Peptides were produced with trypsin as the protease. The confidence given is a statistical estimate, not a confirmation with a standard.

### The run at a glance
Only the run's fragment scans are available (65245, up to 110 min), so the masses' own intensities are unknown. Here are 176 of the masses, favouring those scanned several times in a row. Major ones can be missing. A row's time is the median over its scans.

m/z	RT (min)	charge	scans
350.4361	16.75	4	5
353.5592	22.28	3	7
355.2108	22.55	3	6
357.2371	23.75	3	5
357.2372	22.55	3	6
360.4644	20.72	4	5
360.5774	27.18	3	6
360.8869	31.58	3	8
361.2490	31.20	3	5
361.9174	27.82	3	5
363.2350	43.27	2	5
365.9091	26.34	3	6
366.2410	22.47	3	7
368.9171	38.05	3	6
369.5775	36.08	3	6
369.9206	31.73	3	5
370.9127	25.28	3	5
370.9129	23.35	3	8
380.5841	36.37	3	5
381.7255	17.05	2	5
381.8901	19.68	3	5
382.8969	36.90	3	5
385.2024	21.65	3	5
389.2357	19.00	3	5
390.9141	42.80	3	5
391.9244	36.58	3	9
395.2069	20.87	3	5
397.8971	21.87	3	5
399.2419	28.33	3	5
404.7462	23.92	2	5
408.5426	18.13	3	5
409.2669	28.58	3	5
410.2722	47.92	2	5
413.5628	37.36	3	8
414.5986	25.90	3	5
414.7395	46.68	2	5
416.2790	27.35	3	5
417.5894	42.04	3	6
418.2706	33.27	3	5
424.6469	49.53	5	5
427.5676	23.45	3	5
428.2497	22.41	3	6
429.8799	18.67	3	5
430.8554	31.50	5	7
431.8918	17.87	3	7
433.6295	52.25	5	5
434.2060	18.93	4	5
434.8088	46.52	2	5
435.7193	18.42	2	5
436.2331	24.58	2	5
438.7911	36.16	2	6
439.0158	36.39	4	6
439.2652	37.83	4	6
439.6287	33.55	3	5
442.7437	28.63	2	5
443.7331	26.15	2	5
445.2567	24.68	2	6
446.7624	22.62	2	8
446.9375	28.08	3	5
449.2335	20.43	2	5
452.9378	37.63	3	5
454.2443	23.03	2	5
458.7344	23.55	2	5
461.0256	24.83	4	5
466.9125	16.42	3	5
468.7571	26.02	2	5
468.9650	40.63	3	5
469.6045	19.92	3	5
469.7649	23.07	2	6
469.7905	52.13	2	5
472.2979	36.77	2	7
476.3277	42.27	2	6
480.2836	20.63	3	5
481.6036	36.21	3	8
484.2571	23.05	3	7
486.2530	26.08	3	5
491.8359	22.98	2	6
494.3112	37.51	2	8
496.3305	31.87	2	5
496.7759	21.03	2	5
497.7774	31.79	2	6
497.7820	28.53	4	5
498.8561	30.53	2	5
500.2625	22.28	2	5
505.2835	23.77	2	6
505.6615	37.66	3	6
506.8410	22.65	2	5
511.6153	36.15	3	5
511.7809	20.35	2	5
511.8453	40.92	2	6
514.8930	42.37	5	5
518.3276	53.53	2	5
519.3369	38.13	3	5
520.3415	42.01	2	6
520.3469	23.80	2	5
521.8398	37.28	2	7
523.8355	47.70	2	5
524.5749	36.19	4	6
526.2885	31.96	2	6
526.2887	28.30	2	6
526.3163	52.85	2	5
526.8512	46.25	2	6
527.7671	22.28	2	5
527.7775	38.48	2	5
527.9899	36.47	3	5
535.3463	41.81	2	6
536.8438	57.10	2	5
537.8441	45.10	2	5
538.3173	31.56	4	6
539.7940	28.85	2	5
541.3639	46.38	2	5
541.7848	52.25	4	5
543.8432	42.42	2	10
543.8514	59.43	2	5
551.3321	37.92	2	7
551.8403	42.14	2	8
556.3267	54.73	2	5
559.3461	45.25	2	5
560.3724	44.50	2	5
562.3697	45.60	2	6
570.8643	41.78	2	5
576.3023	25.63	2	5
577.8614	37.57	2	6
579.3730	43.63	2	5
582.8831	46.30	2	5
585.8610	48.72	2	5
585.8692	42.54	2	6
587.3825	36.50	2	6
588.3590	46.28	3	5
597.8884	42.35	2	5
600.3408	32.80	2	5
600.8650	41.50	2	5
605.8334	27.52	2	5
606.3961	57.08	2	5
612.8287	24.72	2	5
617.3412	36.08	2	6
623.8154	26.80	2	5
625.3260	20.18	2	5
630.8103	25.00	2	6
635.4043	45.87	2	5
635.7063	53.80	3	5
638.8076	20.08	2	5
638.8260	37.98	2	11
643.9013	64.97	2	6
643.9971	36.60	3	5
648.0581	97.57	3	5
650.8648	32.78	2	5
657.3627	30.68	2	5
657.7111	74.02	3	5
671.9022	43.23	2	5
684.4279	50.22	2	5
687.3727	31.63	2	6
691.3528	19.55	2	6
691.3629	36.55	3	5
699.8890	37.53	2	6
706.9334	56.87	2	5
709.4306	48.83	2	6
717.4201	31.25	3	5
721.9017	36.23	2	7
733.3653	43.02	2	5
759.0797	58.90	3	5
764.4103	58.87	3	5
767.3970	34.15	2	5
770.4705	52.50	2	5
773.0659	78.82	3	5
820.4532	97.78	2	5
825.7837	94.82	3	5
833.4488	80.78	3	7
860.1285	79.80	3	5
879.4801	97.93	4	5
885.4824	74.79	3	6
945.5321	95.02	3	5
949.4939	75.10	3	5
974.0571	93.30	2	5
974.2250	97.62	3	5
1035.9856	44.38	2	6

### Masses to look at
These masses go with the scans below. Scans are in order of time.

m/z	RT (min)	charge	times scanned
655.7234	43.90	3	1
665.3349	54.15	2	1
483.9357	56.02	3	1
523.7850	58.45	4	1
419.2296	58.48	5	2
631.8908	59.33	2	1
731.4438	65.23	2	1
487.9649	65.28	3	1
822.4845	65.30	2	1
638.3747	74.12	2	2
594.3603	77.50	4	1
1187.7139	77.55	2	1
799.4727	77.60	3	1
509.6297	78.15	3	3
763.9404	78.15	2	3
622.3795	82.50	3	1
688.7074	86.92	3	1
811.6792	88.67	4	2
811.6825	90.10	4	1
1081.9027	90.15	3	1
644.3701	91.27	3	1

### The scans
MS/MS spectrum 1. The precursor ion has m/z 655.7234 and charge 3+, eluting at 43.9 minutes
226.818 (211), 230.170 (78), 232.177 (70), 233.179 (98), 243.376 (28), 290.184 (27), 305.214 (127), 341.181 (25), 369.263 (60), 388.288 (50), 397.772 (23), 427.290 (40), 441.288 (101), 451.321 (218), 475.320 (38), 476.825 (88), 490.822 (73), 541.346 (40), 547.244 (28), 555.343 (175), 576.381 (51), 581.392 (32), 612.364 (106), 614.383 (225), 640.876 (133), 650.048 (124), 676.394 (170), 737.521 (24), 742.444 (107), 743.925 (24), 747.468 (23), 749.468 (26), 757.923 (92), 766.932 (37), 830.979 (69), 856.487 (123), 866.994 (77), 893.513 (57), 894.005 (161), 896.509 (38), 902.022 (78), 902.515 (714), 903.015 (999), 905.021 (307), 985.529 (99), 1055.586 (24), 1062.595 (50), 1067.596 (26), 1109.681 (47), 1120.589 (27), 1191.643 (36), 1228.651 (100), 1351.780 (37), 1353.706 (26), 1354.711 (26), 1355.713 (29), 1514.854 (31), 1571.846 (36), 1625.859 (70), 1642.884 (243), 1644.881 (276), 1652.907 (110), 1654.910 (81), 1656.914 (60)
Ions assigned: tag ion at 305.214, b1++ at 369.263, b2++ at 397.772, b3++ at 441.288, y1 at 451.321, b4++ at 490.822, b5++ at 555.343, b6++ at 612.364, y2 at 614.383, b7++ at 640.876, parent-NH3+++ at 650.048, b8++ at 676.394, b1 at 737.521, y4 at 742.444, b9++ at 757.923, y5 at 856.487, y6 at 985.529, b5 at 1109.681, y9 at 1228.651, b8 at 1351.780, b9 at 1514.854
Best match: [TMTpro]-K[TMTpro]GSVENGAYK[TMTpro]
Confidence in the match: confident
Runners-up: none

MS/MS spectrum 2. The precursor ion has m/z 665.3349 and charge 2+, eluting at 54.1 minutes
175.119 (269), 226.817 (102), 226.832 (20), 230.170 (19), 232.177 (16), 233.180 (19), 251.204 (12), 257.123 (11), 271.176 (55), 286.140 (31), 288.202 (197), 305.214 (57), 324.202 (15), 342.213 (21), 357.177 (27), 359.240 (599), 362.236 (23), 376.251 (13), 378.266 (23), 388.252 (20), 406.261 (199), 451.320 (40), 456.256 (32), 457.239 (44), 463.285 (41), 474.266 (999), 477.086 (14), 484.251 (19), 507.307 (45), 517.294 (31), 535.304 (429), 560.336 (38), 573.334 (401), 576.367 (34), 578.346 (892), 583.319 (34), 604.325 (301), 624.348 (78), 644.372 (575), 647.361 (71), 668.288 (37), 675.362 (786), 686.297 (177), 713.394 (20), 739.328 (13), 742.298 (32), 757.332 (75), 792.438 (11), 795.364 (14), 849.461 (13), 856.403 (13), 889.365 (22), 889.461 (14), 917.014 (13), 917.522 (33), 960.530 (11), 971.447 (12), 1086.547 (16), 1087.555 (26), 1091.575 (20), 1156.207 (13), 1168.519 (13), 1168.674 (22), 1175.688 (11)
Ions assigned: y1 at 175.119, y2-NH3 at 271.176, int AVD at 286.140, y2 at 288.202, tag ion at 305.214, y3-NH3 at 342.213, int AVDA at 357.177, y3 at 359.240, a1 at 378.266, b1 at 406.261, y4-H2O at 456.256, y4-NH3 at 457.239, y4 at 474.266, a2 at 507.307, b2-H2O at 517.294, b2 at 535.304, y5 at 573.334, y6 at 644.372, b3-H2O at 668.288, b3 at 686.297, b4-H2O at 739.328, b4 at 757.332, y7 at 795.364, b5 at 856.403
Best match: [TMTpro]-TEC[Trioxidation]AVDAIR
Confidence in the match: fairly confident
Runners-up: none

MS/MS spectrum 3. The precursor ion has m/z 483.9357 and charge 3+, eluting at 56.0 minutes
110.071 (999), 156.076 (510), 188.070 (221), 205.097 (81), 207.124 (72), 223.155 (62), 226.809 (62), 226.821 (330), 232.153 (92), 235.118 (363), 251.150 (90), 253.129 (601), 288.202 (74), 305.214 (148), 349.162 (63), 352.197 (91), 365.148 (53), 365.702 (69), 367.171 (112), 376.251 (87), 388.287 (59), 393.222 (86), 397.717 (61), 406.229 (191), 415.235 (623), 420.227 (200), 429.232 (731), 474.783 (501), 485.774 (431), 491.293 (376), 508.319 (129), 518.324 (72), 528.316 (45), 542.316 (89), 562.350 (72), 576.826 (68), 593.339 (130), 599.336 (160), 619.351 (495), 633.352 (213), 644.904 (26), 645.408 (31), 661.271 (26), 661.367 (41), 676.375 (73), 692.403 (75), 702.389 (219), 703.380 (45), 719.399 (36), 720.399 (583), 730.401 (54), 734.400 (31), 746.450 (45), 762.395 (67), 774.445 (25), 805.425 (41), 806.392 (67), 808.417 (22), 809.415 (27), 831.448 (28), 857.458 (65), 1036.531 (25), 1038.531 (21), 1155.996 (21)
Ions assigned: imm. H at 110.071, y1 at 156.076, int HL-CO at 223.155, y2-H2O at 235.118, int HL at 251.150, y2 at 253.129, tag ion at 305.214, y3-H2O at 349.162, int THL at 352.197, y6++ at 365.702, y3 at 367.171, b4-H2O++ at 420.227, b4++ at 429.232, b5++ at 485.774, b1 at 491.293, b6++ at 542.316, y5 at 593.339, b7++ at 599.336, b2 at 619.351, a3 at 692.403, b3-H2O at 702.389, b3 at 720.399, y6 at 730.401, y7 at 831.448, b4 at 857.458
Best match: [TMTpro]-WQTHLINPH
Confidence in the match: confident
Runners-up: none

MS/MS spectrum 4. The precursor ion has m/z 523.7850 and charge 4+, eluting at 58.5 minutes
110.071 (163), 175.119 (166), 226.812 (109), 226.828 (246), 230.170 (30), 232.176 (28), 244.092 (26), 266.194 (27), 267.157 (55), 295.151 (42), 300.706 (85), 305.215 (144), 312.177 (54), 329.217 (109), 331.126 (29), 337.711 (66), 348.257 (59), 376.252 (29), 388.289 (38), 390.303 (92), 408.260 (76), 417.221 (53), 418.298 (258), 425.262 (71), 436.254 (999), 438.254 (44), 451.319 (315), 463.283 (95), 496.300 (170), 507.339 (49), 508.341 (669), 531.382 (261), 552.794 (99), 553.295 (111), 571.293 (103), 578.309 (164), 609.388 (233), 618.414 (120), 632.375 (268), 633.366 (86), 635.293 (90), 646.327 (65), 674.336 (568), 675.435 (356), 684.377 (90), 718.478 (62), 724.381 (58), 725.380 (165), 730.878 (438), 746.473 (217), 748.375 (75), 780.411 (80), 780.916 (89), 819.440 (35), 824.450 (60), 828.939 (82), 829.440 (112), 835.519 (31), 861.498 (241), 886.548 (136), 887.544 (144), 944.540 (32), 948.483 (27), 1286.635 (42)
Ions assigned: imm. H at 110.071, y1 at 175.119, int GAD at 244.092, y2-NH3 at 295.151, tag ion at 305.215, y2 at 312.177, a1 at 408.260, y3 at 425.262, b1 at 436.254, y4 at 496.300, y8++ at 552.794, int PVLGAD at 553.295, b3 at 632.375, y11++ at 674.336, y12++ at 730.878, y13++ at 780.411, y13++ 13C at 780.916, y6 at 819.440, y14++ at 828.939, y14++ 13C at 829.440, y7 at 948.483
Best match: [TMTpro]-MPVLGADREWHAIHR
Confidence in the match: confident
Runners-up: none
Looks chimeric with: [TMTpro]-ILSGADTTGK[TMTpro]/3 at m/z 524.31, with y1 at 451.319, y2 at 508.341, b2 at 531.382, y3 at 609.388, b3 at 618.414, b4 at 675.435, b5 at 746.473, b6 at 861.498

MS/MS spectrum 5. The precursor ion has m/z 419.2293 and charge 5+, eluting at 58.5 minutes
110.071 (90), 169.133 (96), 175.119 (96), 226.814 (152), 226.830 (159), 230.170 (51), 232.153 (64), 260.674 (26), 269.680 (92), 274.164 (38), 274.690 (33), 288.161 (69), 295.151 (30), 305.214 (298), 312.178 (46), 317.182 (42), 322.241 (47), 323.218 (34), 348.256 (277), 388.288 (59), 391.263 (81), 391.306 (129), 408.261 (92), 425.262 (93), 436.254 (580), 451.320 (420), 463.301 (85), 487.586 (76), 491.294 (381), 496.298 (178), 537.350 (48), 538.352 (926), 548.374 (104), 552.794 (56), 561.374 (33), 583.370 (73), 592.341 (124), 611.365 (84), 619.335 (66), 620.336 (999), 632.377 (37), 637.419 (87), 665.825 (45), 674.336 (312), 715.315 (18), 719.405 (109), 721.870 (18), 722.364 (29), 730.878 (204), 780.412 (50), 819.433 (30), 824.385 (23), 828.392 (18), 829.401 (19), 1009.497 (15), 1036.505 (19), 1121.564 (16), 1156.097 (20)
Same neutral mass as scan 4, at another charge and at about the same time. The peaks in common include that scan's y2, y3, y4, y6, y8++, y11++, y12++ and y13++.
Ions assigned: imm. H at 110.071, y1 at 175.119, y2-NH3 at 295.151, tag ion at 305.214, y2 at 312.178, y5++ at 317.182, a1 at 408.261, y3 at 425.262, b1 at 436.254, y12+++ at 487.586, y4 at 496.298, y8++ at 552.794, b3 at 632.377, y11-NH3++ at 665.825, y11++ at 674.336, b10-NH3++ at 721.870, y12-NH3++ at 722.364, y12++ at 730.878, y13++ at 780.412, y6 at 819.433
Best match: [TMTpro]-MPVLGADREWHAIHR
Confidence in the match: confident
Runners-up: none

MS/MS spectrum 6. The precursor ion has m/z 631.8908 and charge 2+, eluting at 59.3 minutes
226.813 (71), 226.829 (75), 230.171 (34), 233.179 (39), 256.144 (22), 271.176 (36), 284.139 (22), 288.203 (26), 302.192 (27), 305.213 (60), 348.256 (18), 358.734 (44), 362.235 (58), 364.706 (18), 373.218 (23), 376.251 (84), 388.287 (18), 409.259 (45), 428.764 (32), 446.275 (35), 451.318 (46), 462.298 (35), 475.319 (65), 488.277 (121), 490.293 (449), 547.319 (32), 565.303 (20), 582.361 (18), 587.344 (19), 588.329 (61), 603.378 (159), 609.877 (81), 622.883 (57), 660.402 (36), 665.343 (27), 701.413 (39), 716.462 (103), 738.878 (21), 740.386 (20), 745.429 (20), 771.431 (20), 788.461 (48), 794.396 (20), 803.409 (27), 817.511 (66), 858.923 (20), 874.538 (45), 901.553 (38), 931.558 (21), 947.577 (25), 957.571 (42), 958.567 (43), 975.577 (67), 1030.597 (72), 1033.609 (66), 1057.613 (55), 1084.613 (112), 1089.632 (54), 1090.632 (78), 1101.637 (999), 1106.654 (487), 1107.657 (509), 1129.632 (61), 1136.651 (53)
Ions assigned: y2-NH3 at 271.176, y2 at 288.203, tag ion at 305.213, b1 at 362.235, y4 at 446.275, b2 at 475.319, y5 at 547.319, b3 at 603.378, parent-H2O++ at 622.883, y6 at 660.402, b4 at 716.462, y7-NH3 at 771.431, y7 at 788.461, b5 at 817.511, b6 at 874.538, y8 at 901.553, a7 at 947.577, b7-H2O at 957.571, b7-H2O 13C at 958.567, b7 at 975.577
Best match: [TMTpro]-GIQLTGTIR
Confidence in the match: confident
Runners-up: none

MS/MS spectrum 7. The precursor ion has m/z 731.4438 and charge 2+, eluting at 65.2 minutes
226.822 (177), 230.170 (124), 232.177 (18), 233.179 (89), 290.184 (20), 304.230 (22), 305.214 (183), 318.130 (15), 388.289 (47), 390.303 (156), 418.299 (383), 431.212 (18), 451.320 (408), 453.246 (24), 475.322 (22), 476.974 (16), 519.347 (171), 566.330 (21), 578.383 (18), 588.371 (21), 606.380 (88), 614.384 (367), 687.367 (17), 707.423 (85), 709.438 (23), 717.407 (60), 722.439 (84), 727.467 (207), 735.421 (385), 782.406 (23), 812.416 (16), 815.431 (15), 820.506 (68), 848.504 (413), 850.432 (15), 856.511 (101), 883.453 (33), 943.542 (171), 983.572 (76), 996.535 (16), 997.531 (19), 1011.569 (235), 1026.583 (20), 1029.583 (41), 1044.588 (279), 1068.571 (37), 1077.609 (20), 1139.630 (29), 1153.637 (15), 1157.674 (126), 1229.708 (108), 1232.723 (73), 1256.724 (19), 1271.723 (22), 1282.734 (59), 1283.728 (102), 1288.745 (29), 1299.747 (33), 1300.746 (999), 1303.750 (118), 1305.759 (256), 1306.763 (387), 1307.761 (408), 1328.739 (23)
Ions assigned: tag ion at 305.214, int TSE at 318.130, a1 at 390.303, b1 at 418.299, int TSEL at 431.212, y1 at 451.320, b2 at 519.347, a3 at 578.383, b3-H2O at 588.371, b3 at 606.380, y2 at 614.384, a4 at 707.423, b4-H2O at 717.407, parent-H2O++ at 722.439, y3 at 727.467, b4 at 735.421, a5 at 820.506, b5 at 848.504, y4 at 856.511, y5 at 943.542, a6 at 983.572, b6 at 1011.569, y6-H2O at 1026.583, y6 at 1044.588
Best match: [TMTpro]-LTSELYK[TMTpro]
Confidence in the match: confident
Runners-up: none

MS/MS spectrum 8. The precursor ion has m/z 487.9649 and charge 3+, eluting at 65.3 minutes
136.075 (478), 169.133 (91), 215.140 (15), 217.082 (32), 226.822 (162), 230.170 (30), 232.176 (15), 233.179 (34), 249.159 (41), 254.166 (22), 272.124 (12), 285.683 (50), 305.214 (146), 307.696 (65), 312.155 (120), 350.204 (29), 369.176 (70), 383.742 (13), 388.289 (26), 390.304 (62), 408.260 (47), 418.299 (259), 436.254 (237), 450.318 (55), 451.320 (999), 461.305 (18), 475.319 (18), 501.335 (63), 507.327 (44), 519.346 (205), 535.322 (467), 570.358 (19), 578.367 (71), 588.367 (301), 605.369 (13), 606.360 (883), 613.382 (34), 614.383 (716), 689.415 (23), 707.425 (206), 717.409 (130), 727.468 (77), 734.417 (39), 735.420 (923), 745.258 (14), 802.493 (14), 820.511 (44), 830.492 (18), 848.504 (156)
Same neutral mass as scan 7, at another charge and at about the same time. Shared peaks include that scan's b1, b2, b4, b5, y1, y2 and y3.
Ions assigned: imm. Y at 136.075, int SE at 217.082, tag ion at 305.214, y2++ at 307.696, a1 at 390.304, b1 at 418.299, y1 at 451.320, b2-H2O at 501.335, b2 at 519.346, b3-H2O at 588.367, y2 at 614.383, a4 at 707.425, b4-H2O at 717.409, y3 at 727.468, b4 at 735.420, a5 at 820.511, b5-H2O at 830.492, b5 at 848.504
Best match: [TMTpro]-LTSELYK[TMTpro]
Confidence in the match: fairly confident
Runners-up: none

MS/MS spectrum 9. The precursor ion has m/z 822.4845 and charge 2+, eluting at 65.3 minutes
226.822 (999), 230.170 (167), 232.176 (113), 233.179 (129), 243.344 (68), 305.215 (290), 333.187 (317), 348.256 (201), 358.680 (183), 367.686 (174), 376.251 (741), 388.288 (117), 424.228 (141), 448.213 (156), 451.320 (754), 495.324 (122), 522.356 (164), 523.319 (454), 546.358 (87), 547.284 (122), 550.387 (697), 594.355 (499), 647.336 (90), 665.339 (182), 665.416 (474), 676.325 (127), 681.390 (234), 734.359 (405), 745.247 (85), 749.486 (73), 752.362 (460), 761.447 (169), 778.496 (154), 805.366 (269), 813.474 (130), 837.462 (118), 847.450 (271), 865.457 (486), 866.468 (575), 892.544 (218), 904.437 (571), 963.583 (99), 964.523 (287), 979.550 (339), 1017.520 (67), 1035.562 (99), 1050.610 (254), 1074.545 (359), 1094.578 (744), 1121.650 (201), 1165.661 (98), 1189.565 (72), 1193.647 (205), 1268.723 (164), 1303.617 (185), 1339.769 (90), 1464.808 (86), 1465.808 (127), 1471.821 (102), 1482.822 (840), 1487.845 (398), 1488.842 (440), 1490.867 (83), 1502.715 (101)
Ions assigned: tag ion at 305.215, a1 at 348.256, b1 at 376.251, y1 at 451.320, a2 at 495.324, b2 at 523.319, y2 at 550.387, b3 at 594.355, y3 at 665.416, b4 at 681.390, y4 at 778.496, parent-H2O++ at 813.474, b6 at 866.468, y5 at 892.544, y6 at 963.583, b7 at 979.550, y7 at 1050.610, b8 at 1094.578, y8 at 1121.650, b9 at 1193.647, y9 at 1268.723
Best match: [TMTpro]-AFASANIDVK[TMTpro]
Confidence in the match: confident
Runners-up: none
Looks chimeric with: [TMTpro]-DSGTSIVAQNDGIVEEVDASR/3 at m/z 822.75, with y3 at 333.187, y4 at 448.213, y5 at 547.284, b4 at 665.339, y6 at 676.325, y7 at 805.366, b6 at 865.457, y8 at 904.437, b7 at 964.523, y9 at 1017.520, b8 at 1035.562, y10 at 1074.545, y11 at 1189.565, y12 at 1303.617, y14 at 1502.715

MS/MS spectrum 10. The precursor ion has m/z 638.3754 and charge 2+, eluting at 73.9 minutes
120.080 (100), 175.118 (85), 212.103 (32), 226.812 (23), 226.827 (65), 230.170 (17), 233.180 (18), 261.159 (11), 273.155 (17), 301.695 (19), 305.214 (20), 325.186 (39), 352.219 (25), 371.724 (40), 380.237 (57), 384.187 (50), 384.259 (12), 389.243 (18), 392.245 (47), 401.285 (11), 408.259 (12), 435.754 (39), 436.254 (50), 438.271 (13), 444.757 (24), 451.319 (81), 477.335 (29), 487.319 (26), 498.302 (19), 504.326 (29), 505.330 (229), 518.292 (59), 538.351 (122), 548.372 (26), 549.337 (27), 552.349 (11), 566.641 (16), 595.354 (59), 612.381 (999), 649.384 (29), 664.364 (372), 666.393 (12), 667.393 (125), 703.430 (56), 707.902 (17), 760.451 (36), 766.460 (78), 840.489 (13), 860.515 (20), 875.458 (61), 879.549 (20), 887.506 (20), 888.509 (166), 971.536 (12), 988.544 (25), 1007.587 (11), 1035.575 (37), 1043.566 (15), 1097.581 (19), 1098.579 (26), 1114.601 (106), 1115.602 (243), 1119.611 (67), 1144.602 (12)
Ions assigned: y1 at 175.118, int PN at 212.103, tag ion at 305.214, int PNL at 325.186, y3-NH3 at 384.259, y3 at 401.285, a1 at 408.259, b1 at 436.254, int PNLL at 438.271, y4-NH3 at 498.302, b2 at 549.337, y5-NH3 at 595.354, y5 at 612.381, b3 at 664.364, y7 at 840.489, b5 at 875.458, b6 at 988.544
Best match: [TMTpro]-MLDPNLLR
Confidence in the match: confident
Runners-up: none
Looks chimeric with: [TMTpro]-SIPTGQFLVESK[TMTpro]/3 at m/z 638.71, with y1 at 451.319, b2 at 505.330, y2 at 538.351, y3 at 667.393, b4 at 703.430, b5 at 760.451, y4 at 766.460, y5 at 879.549, b6 at 888.509, b7 at 1035.575

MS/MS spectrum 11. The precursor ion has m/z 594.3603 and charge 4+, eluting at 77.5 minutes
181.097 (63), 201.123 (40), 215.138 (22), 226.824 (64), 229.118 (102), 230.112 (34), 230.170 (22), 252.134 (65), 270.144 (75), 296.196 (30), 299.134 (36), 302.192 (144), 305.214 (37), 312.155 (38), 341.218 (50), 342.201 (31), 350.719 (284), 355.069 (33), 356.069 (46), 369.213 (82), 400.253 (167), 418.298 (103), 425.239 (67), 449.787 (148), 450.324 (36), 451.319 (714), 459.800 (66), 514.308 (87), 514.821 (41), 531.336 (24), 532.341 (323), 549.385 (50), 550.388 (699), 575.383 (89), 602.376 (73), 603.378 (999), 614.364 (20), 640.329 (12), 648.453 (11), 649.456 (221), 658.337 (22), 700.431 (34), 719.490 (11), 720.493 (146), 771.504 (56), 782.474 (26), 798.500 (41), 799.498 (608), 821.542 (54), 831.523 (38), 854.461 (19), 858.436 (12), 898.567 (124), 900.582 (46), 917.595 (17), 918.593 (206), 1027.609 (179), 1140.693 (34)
Ions assigned: int IS at 201.123, int VE at 229.118, int TQ at 230.112, int PTA-H2O at 252.134, int PTA at 270.144, int PVV at 296.196, tag ion at 305.214, int VEI at 342.201, int PTAV at 369.213, b1 at 418.298, int PVVE at 425.239, y1 at 451.319, y6++ at 459.800, y7-H2O++ at 514.821, b2 at 532.341, y2 at 550.388, a3 at 575.383, b3 at 603.378, y3 at 649.456, b4 at 700.431, y4 at 720.493, a5 at 771.504, b5-NH3 at 782.474, b5 at 799.498, y5 at 821.542, b6 at 898.567, y6-H2O at 900.582, y6 at 918.593, b7 at 1027.609, b8 at 1140.693
Best match: [TMTpro]-INAPVVEISTQPTAVVK[TMTpro]
Confidence in the match: confident
Runners-up: none

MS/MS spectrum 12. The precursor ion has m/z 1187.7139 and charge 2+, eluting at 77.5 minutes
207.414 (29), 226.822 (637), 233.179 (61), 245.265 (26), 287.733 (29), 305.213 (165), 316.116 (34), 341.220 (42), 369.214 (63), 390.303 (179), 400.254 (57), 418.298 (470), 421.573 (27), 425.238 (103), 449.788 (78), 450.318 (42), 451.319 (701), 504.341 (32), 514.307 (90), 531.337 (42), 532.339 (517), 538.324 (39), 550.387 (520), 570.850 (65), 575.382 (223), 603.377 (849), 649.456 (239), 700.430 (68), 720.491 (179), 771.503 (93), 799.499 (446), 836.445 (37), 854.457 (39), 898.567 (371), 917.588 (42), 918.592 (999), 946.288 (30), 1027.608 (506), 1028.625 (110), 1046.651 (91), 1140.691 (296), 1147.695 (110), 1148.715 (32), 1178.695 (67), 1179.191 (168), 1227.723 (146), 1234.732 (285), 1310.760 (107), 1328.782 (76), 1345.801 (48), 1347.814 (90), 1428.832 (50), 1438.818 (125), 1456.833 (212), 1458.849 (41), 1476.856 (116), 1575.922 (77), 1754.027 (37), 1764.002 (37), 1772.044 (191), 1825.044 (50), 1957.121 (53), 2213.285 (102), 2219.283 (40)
Same neutral mass as scan 11, at another charge and at about the same time. Recurring here: scan 11's b6, b7, b8, y1, y2, y3, y4 and y6.
Ions assigned: tag ion at 305.213, int PTAV at 369.214, a1 at 390.303, b1 at 418.298, int PVVE at 425.238, y1 at 451.319, a2 at 504.341, b2 at 532.339, int PVVEI at 538.324, y2 at 550.387, a3 at 575.382, b3 at 603.377, y3 at 649.456, b4 at 700.430, y4 at 720.491, a5 at 771.503, b5 at 799.499, b6 at 898.567, y6 at 918.592, b7 at 1027.608, y7 at 1046.651, b8 at 1140.691, y8 at 1147.695, parent-NH3++ at 1179.191, b9 at 1227.723, y9 at 1234.732, b10-H2O at 1310.760, b10 at 1328.782, y10 at 1347.814, a11 at 1428.832, b11-H2O at 1438.818, b11 at 1456.833, y11-H2O at 1458.849, y11 at 1476.856, y12 at 1575.922, y14-H2O at 1754.027, y14 at 1772.044, b15 at 1825.044, y16 at 1957.121
Best match: [TMTpro]-INAPVVEISTQPTAVVK[TMTpro]
Confidence in the match: confident
Runners-up: none

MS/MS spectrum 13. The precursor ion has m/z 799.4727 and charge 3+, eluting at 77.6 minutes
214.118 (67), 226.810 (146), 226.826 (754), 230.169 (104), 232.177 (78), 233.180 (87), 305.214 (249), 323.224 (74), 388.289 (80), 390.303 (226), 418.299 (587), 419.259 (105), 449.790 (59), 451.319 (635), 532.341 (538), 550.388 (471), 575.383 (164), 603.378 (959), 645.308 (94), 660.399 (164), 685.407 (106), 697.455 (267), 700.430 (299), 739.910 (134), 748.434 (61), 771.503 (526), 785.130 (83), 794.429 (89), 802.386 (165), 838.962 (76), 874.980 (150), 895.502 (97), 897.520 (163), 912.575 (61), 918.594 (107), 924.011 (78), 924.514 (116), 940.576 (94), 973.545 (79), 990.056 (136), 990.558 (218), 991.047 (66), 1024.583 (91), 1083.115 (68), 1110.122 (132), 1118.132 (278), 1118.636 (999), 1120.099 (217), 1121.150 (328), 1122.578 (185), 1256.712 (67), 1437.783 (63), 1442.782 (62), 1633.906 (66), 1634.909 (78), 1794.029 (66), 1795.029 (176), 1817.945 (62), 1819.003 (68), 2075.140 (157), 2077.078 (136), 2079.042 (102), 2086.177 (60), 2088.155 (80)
Ions assigned: none made
Best match: no peptide assigned

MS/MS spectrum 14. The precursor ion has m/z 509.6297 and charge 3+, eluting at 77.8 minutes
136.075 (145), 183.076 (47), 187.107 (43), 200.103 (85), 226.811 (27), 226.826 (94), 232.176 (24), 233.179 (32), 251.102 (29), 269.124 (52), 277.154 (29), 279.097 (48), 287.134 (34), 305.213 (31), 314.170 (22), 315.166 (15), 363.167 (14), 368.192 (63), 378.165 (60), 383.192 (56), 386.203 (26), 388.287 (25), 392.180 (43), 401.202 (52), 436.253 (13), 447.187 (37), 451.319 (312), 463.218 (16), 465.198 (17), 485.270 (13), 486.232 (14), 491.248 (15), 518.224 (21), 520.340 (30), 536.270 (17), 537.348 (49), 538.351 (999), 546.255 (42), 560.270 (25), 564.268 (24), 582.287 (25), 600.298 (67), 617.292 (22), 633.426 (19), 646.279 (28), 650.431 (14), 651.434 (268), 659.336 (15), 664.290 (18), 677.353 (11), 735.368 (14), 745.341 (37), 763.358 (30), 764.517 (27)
Ions assigned: imm. Y at 136.075, b2-NH3 at 183.076, int SV at 187.107, b2 at 200.103, int DY-CO at 251.102, b3-H2O at 269.124, int YL at 277.154, int DY at 279.097, b3 at 287.134, tag ion at 305.213, int VVD at 314.170, int QSV at 315.166, b4-H2O at 368.192, int VDY at 378.165, b4 at 386.203, int DYL at 392.180, int SVVD at 401.202, y1 at 451.319, b5 at 485.270, int VDYL at 491.248, y2-H2O at 520.340, y2 at 538.351, b6-H2O at 582.287, b6 at 600.298, y3-H2O at 633.426, y3 at 651.434, a7 at 735.368, b7 at 763.358, y4 at 764.517
Best match: AQSVVDYLISK[TMTpro]
Confidence in the match: confident
Runners-up: none

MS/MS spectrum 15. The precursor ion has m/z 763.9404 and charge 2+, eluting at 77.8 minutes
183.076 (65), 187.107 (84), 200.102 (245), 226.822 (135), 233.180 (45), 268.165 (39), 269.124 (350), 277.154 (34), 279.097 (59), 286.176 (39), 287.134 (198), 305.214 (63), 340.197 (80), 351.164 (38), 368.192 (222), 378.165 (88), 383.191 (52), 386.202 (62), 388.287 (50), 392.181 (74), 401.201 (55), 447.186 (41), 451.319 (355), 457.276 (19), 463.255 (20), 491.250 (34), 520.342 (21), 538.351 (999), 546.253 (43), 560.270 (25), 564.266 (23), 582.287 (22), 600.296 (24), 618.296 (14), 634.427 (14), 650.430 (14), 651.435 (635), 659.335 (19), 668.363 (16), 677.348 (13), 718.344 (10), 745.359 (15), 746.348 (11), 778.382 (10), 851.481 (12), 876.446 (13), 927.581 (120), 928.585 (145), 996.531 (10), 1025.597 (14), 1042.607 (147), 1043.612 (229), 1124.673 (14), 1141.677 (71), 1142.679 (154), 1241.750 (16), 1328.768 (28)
Same neutral mass as scan 14, at another charge and at about the same time. The peaks in common include scan 14's b2, b3, b4, b6, y1, y2 and y3.
Ions assigned: b2-NH3 at 183.076, int SV at 187.107, b2 at 200.102, int SVV-H2O at 268.165, b3-H2O at 269.124, int YL at 277.154, int DY at 279.097, int SVV at 286.176, b3 at 287.134, tag ion at 305.214, b4-H2O at 368.192, int VDY at 378.165, b4 at 386.202, int DYL at 392.181, int SVVD at 401.201, y1 at 451.319, int VDYL at 491.250, y2-H2O at 520.342, y2 at 538.351, b6-H2O at 582.287, b6 at 600.296, y3 at 651.435, b8 at 876.446, y5 at 927.581, y6 at 1042.607, y7 at 1141.677
Best match: AQSVVDYLISK[TMTpro]
Confidence in the match: confident
Runners-up: none

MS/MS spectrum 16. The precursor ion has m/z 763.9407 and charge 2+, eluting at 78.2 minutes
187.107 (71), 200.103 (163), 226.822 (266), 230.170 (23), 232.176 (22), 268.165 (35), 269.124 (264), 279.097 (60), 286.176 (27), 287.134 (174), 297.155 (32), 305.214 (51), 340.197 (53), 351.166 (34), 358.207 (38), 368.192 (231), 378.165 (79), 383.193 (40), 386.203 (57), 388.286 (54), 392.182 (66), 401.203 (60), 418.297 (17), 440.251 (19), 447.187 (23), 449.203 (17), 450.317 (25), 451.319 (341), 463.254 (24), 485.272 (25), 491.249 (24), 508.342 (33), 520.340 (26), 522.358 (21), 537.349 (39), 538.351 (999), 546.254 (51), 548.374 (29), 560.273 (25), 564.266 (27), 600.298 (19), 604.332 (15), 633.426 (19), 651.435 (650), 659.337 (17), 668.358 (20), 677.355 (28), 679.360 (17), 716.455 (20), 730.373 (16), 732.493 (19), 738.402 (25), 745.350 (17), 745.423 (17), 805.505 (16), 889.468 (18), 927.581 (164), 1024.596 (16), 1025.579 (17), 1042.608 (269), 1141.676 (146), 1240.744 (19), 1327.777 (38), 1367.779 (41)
The same neutral mass as scan 14, at another charge and at about the same time. Shared peaks include scan 14's b2, b3, b4, b5, b6, y1, y2 and y3.
Ions assigned: int SV at 187.107, b2 at 200.103, int SVV-H2O at 268.165, b3-H2O at 269.124, int DY at 279.097, int SVV at 286.176, b3 at 287.134, tag ion at 305.214, a4 at 358.207, b4-H2O at 368.192, int VDY at 378.165, b4 at 386.203, int DYL at 392.182, int SVVD at 401.203, y1 at 451.319, b5 at 485.272, int VDYL at 491.249, y2-H2O at 520.340, y2 at 538.351, b6 at 600.298, y3-H2O at 633.426, y3 at 651.435, b7-H2O at 745.350, y5 at 927.581, y6-H2O at 1024.596, y6-NH3 at 1025.579, y6 at 1042.608, y7 at 1141.676, y8 at 1240.744, y9 at 1327.777
Best match: AQSVVDYLISK[TMTpro]
Confidence in the match: confident
Runners-up: none

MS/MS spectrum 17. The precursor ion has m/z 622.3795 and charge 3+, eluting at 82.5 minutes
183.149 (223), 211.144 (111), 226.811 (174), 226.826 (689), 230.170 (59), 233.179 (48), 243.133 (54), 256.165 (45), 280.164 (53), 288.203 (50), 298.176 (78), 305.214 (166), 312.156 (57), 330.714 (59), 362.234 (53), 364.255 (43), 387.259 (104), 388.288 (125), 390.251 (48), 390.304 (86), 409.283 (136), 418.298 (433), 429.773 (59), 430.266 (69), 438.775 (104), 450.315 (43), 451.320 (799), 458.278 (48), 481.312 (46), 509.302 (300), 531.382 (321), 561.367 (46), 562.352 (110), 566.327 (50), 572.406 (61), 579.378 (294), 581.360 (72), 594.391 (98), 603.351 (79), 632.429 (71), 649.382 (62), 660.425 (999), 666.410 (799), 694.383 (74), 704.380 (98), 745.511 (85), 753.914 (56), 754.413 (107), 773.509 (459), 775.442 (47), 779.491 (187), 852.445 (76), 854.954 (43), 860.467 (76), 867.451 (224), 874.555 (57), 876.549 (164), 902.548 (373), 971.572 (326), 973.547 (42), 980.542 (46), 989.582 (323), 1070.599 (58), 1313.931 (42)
Ions assigned: int PL-CO at 183.149, int PL at 211.144, int IE at 243.133, int SPL-H2O at 280.164, int SPL at 298.176, tag ion at 305.214, y4++ at 390.251, a1 at 390.304, b1 at 418.298, y5-H2O++ at 429.773, y5-NH3++ at 430.266, y5++ at 438.775, y1 at 451.320, b2 at 531.382, y2-H2O at 561.367, y2-NH3 at 562.352, y2 at 579.378, y8++ at 603.351, a3 at 632.429, y3-NH3 at 649.382, b3 at 660.425, y3 at 666.410, a4 at 745.511, b4 at 773.509, y4 at 779.491, a5 at 874.555, y5 at 876.549, b5 at 902.548, b6-H2O at 971.572, b6 at 989.582
Best match: [TMTpro]-LIELESPLSQK[TMTpro]
Confidence in the match: confident
Runners-up: none

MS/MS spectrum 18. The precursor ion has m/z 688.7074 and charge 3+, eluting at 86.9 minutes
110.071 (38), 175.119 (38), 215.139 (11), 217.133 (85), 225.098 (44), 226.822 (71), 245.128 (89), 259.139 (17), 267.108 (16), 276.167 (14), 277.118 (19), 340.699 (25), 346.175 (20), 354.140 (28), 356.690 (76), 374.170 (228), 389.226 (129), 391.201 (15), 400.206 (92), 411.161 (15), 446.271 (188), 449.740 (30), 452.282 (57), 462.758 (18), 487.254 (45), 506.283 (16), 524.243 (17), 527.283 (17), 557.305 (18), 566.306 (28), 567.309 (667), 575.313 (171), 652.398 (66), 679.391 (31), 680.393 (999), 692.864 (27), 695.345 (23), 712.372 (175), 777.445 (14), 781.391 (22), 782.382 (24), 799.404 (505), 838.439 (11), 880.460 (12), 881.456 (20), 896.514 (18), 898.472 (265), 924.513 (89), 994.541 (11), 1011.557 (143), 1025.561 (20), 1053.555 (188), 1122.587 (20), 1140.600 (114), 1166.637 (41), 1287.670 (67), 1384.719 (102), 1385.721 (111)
Ions assigned: imm. H at 110.071, y1 at 175.119, int LT at 215.139, int PF-CO at 217.133, int SH at 225.098, int PF at 245.128, y2-NH3 at 259.139, int HE at 267.108, y2 at 276.167, int FE at 277.118, int SHE at 354.140, y6++ at 356.690, int PFE at 374.170, y7-H2O++ at 391.201, y7++ at 400.206, int SHEG at 411.161, y4 at 446.271, y8++ at 449.740, b1 at 452.282, int IPFE at 487.254, y9++ at 506.283, y5-H2O at 557.305, b2 at 567.309, y5 at 575.313, a3 at 652.398, b3 at 680.393, y12++ at 692.864, y6-NH3 at 695.345, y6 at 712.372, b4 at 777.445, y7-H2O at 781.391, y7-NH3 at 782.382, y7 at 799.404, b12++ at 838.439, y8-H2O at 880.460, a5 at 896.514, y8 at 898.472, b5 at 924.513, y9 at 1011.557, a6 at 1025.561, b6 at 1053.555, y10-H2O at 1122.587, y10 at 1140.600, b7 at 1166.637, y11 at 1287.670, y12 at 1384.719, y12 13C at 1385.721
Best match: [TMTpro]-FDIPFELVSHEGLTR
Confidence in the match: confident
Runners-up: none

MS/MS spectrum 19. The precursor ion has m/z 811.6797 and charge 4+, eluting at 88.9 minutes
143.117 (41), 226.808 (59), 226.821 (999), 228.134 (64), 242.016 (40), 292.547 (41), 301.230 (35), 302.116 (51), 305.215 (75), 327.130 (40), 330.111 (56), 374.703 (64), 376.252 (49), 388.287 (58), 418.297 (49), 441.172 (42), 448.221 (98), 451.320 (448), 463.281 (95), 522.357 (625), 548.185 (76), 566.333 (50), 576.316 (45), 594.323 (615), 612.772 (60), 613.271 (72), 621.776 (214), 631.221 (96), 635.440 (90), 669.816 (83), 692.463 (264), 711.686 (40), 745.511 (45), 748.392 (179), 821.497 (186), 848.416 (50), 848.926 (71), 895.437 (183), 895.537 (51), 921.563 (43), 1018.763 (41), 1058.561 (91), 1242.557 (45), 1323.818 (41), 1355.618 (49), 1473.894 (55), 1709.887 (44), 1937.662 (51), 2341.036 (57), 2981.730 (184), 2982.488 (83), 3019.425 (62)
Ions assigned: int LN at 228.134, int PGM[Oxidation] at 302.116, tag ion at 305.215, b1 at 376.252, y1 at 451.320, b2 at 463.281, y2 at 522.357, int PGM[Oxidation]MD at 548.185, a3 at 566.333, b3-H2O at 576.316, b3 at 594.323, y3 at 635.440, y4 at 692.463, b5 at 748.392, y5 at 821.497, b6 at 895.437, b9 at 1242.557, b10 at 1355.618
Best match: [TMTpro]-ASMPGM[Oxidation]MDTILNLGLNDQTVEGLAK[TMTpro]
Confidence in the match: confident
Runners-up: none

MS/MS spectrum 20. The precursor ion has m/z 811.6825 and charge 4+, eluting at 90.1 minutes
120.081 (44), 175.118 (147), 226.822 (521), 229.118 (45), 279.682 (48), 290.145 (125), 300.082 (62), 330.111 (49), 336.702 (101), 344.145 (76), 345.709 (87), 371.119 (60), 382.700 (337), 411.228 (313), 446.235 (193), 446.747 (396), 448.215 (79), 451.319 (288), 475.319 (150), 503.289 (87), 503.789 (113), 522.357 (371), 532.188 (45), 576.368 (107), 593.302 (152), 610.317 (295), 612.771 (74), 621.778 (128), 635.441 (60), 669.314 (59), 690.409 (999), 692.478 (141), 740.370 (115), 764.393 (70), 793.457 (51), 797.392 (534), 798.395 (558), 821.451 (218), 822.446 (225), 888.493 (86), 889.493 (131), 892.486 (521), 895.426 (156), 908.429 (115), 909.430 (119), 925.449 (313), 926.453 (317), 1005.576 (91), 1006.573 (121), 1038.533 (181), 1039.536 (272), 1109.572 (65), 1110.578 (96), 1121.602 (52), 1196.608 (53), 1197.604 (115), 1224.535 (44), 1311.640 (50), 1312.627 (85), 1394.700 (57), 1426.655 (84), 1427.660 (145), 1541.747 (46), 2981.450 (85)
Same precursor as scan 19. A modification may sit on another residue here, which would move the fragments between the two sites. Shared peaks include that scan's b6, y1, y2 and y3.
Ions assigned: y1 at 451.319, y2 at 522.357, b3 at 610.317, y3 at 635.441, b5 at 764.393, y14++ at 888.493, b6 at 895.426, b9-H2O at 1224.535
Best match: [TMTpro]-ASM[Oxidation]PGMMDTILNLGLNDQTVEGLAK[TMTpro]
Confidence in the match: fairly confident
Runners-up: none
Looks chimeric with: [TMTpro]-GLTNMALDDSALQGFFGVDR/3 at m/z 811.08, with y1 at 175.118, y2 at 290.145, y4 at 446.235, b2 at 475.319, b3 at 576.368, y5 at 593.302, b4 at 690.409, y6 at 740.370, y7 at 797.392, b5 at 821.451, b6 at 892.486, y8 at 925.449, b7 at 1005.576, y9 at 1038.533, y10 at 1109.572, y11 at 1196.608, y13 at 1426.655

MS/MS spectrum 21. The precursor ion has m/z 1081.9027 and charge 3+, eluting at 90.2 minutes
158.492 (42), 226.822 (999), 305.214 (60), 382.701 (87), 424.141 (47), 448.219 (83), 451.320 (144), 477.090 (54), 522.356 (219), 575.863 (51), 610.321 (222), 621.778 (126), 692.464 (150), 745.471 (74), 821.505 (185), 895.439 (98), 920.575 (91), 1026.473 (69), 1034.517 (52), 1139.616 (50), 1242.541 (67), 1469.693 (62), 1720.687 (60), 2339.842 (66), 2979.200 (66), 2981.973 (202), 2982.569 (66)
Same neutral mass as scan 19, in a different charge state. A modification may sit on another residue here, which would move the fragments between the two sites. Shared peaks include that scan's b6, b9, y1, y2, y4 and y5.
Ions assigned: tag ion at 305.214, y1 at 451.320, y2 at 522.356, b3 at 610.321, y4 at 692.464, y5 at 821.505, b6 at 895.439, y6 at 920.575, b7 at 1026.473, b9 at 1242.541
Best match: [TMTpro]-ASM[Oxidation]PGMMDTILNLGLNDQTVEGLAK[TMTpro]
Confidence in the match: fairly confident
Runners-up: none

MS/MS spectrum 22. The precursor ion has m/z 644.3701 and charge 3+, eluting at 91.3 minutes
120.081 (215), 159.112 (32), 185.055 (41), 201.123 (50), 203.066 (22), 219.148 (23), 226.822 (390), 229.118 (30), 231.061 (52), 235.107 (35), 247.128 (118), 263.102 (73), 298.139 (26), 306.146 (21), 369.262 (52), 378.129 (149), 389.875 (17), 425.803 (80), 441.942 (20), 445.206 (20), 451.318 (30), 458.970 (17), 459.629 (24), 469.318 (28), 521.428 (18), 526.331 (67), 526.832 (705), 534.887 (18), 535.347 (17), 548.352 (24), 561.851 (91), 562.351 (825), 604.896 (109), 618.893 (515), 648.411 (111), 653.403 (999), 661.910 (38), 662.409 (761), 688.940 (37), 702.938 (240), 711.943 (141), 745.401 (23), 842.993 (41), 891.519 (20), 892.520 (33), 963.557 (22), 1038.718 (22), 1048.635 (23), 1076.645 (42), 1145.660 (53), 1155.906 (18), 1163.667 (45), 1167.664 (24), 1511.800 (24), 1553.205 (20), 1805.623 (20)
Ions assigned: imm. F at 120.081, int SD-H2O at 185.055, int LS at 201.123, int SD at 203.066, y2-H2O at 229.118, int DD at 231.061, int FD-CO at 235.107, y2 at 247.128, int FD at 263.102, b1++ at 369.262, int FDD at 378.129, b2++ at 425.803, b3++ at 469.318, b4++ at 526.832, b5++ at 562.351, b6++ at 618.893, b7-H2O++ at 653.403, b7++ at 662.409, b8-H2O++ at 702.938, b8++ at 711.943, b10++ at 842.993
Best match: [TMTpro]-K[TMTpro]LSDALSVFDDL
Confidence in the match: confident
Runners-up: none

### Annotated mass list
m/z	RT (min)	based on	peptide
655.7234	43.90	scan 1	[TMTpro]-K[TMTpro]GSVENGAYK[TMTpro]
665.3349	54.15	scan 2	[TMTpro]-TEC[Trioxidation]AVDAIR
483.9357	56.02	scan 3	[TMTpro]-WQTHLINPH
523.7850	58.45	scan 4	[TMTpro]-MPVLGADREWHAIHR
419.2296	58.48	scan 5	[TMTpro]-MPVLGADREWHAIHR
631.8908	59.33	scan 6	[TMTpro]-GIQLTGTIR
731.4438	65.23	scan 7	[TMTpro]-LTSELYK[TMTpro]
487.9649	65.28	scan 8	[TMTpro]-LTSELYK[TMTpro]
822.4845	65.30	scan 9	[TMTpro]-AFASANIDVK[TMTpro]
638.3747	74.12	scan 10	[TMTpro]-MLDPNLLR
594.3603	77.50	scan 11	[TMTpro]-INAPVVEISTQPTAVVK[TMTpro]
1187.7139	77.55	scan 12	[TMTpro]-INAPVVEISTQPTAVVK[TMTpro]
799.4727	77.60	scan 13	not assigned
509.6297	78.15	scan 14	AQSVVDYLISK[TMTpro]
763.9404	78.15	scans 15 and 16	AQSVVDYLISK[TMTpro]
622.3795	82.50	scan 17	[TMTpro]-LIELESPLSQK[TMTpro]
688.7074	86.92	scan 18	[TMTpro]-FDIPFELVSHEGLTR
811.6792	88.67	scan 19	[TMTpro]-ASMPGM[Oxidation]MDTILNLGLNDQTVEGLAK[TMTpro]
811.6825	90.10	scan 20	[TMTpro]-ASM[Oxidation]PGMMDTILNLGLNDQTVEGLAK[TMTpro]
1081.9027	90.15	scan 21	[TMTpro]-ASM[Oxidation]PGMMDTILNLGLNDQTVEGLAK[TMTpro]
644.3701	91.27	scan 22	[TMTpro]-K[TMTpro]LSDALSVFDDL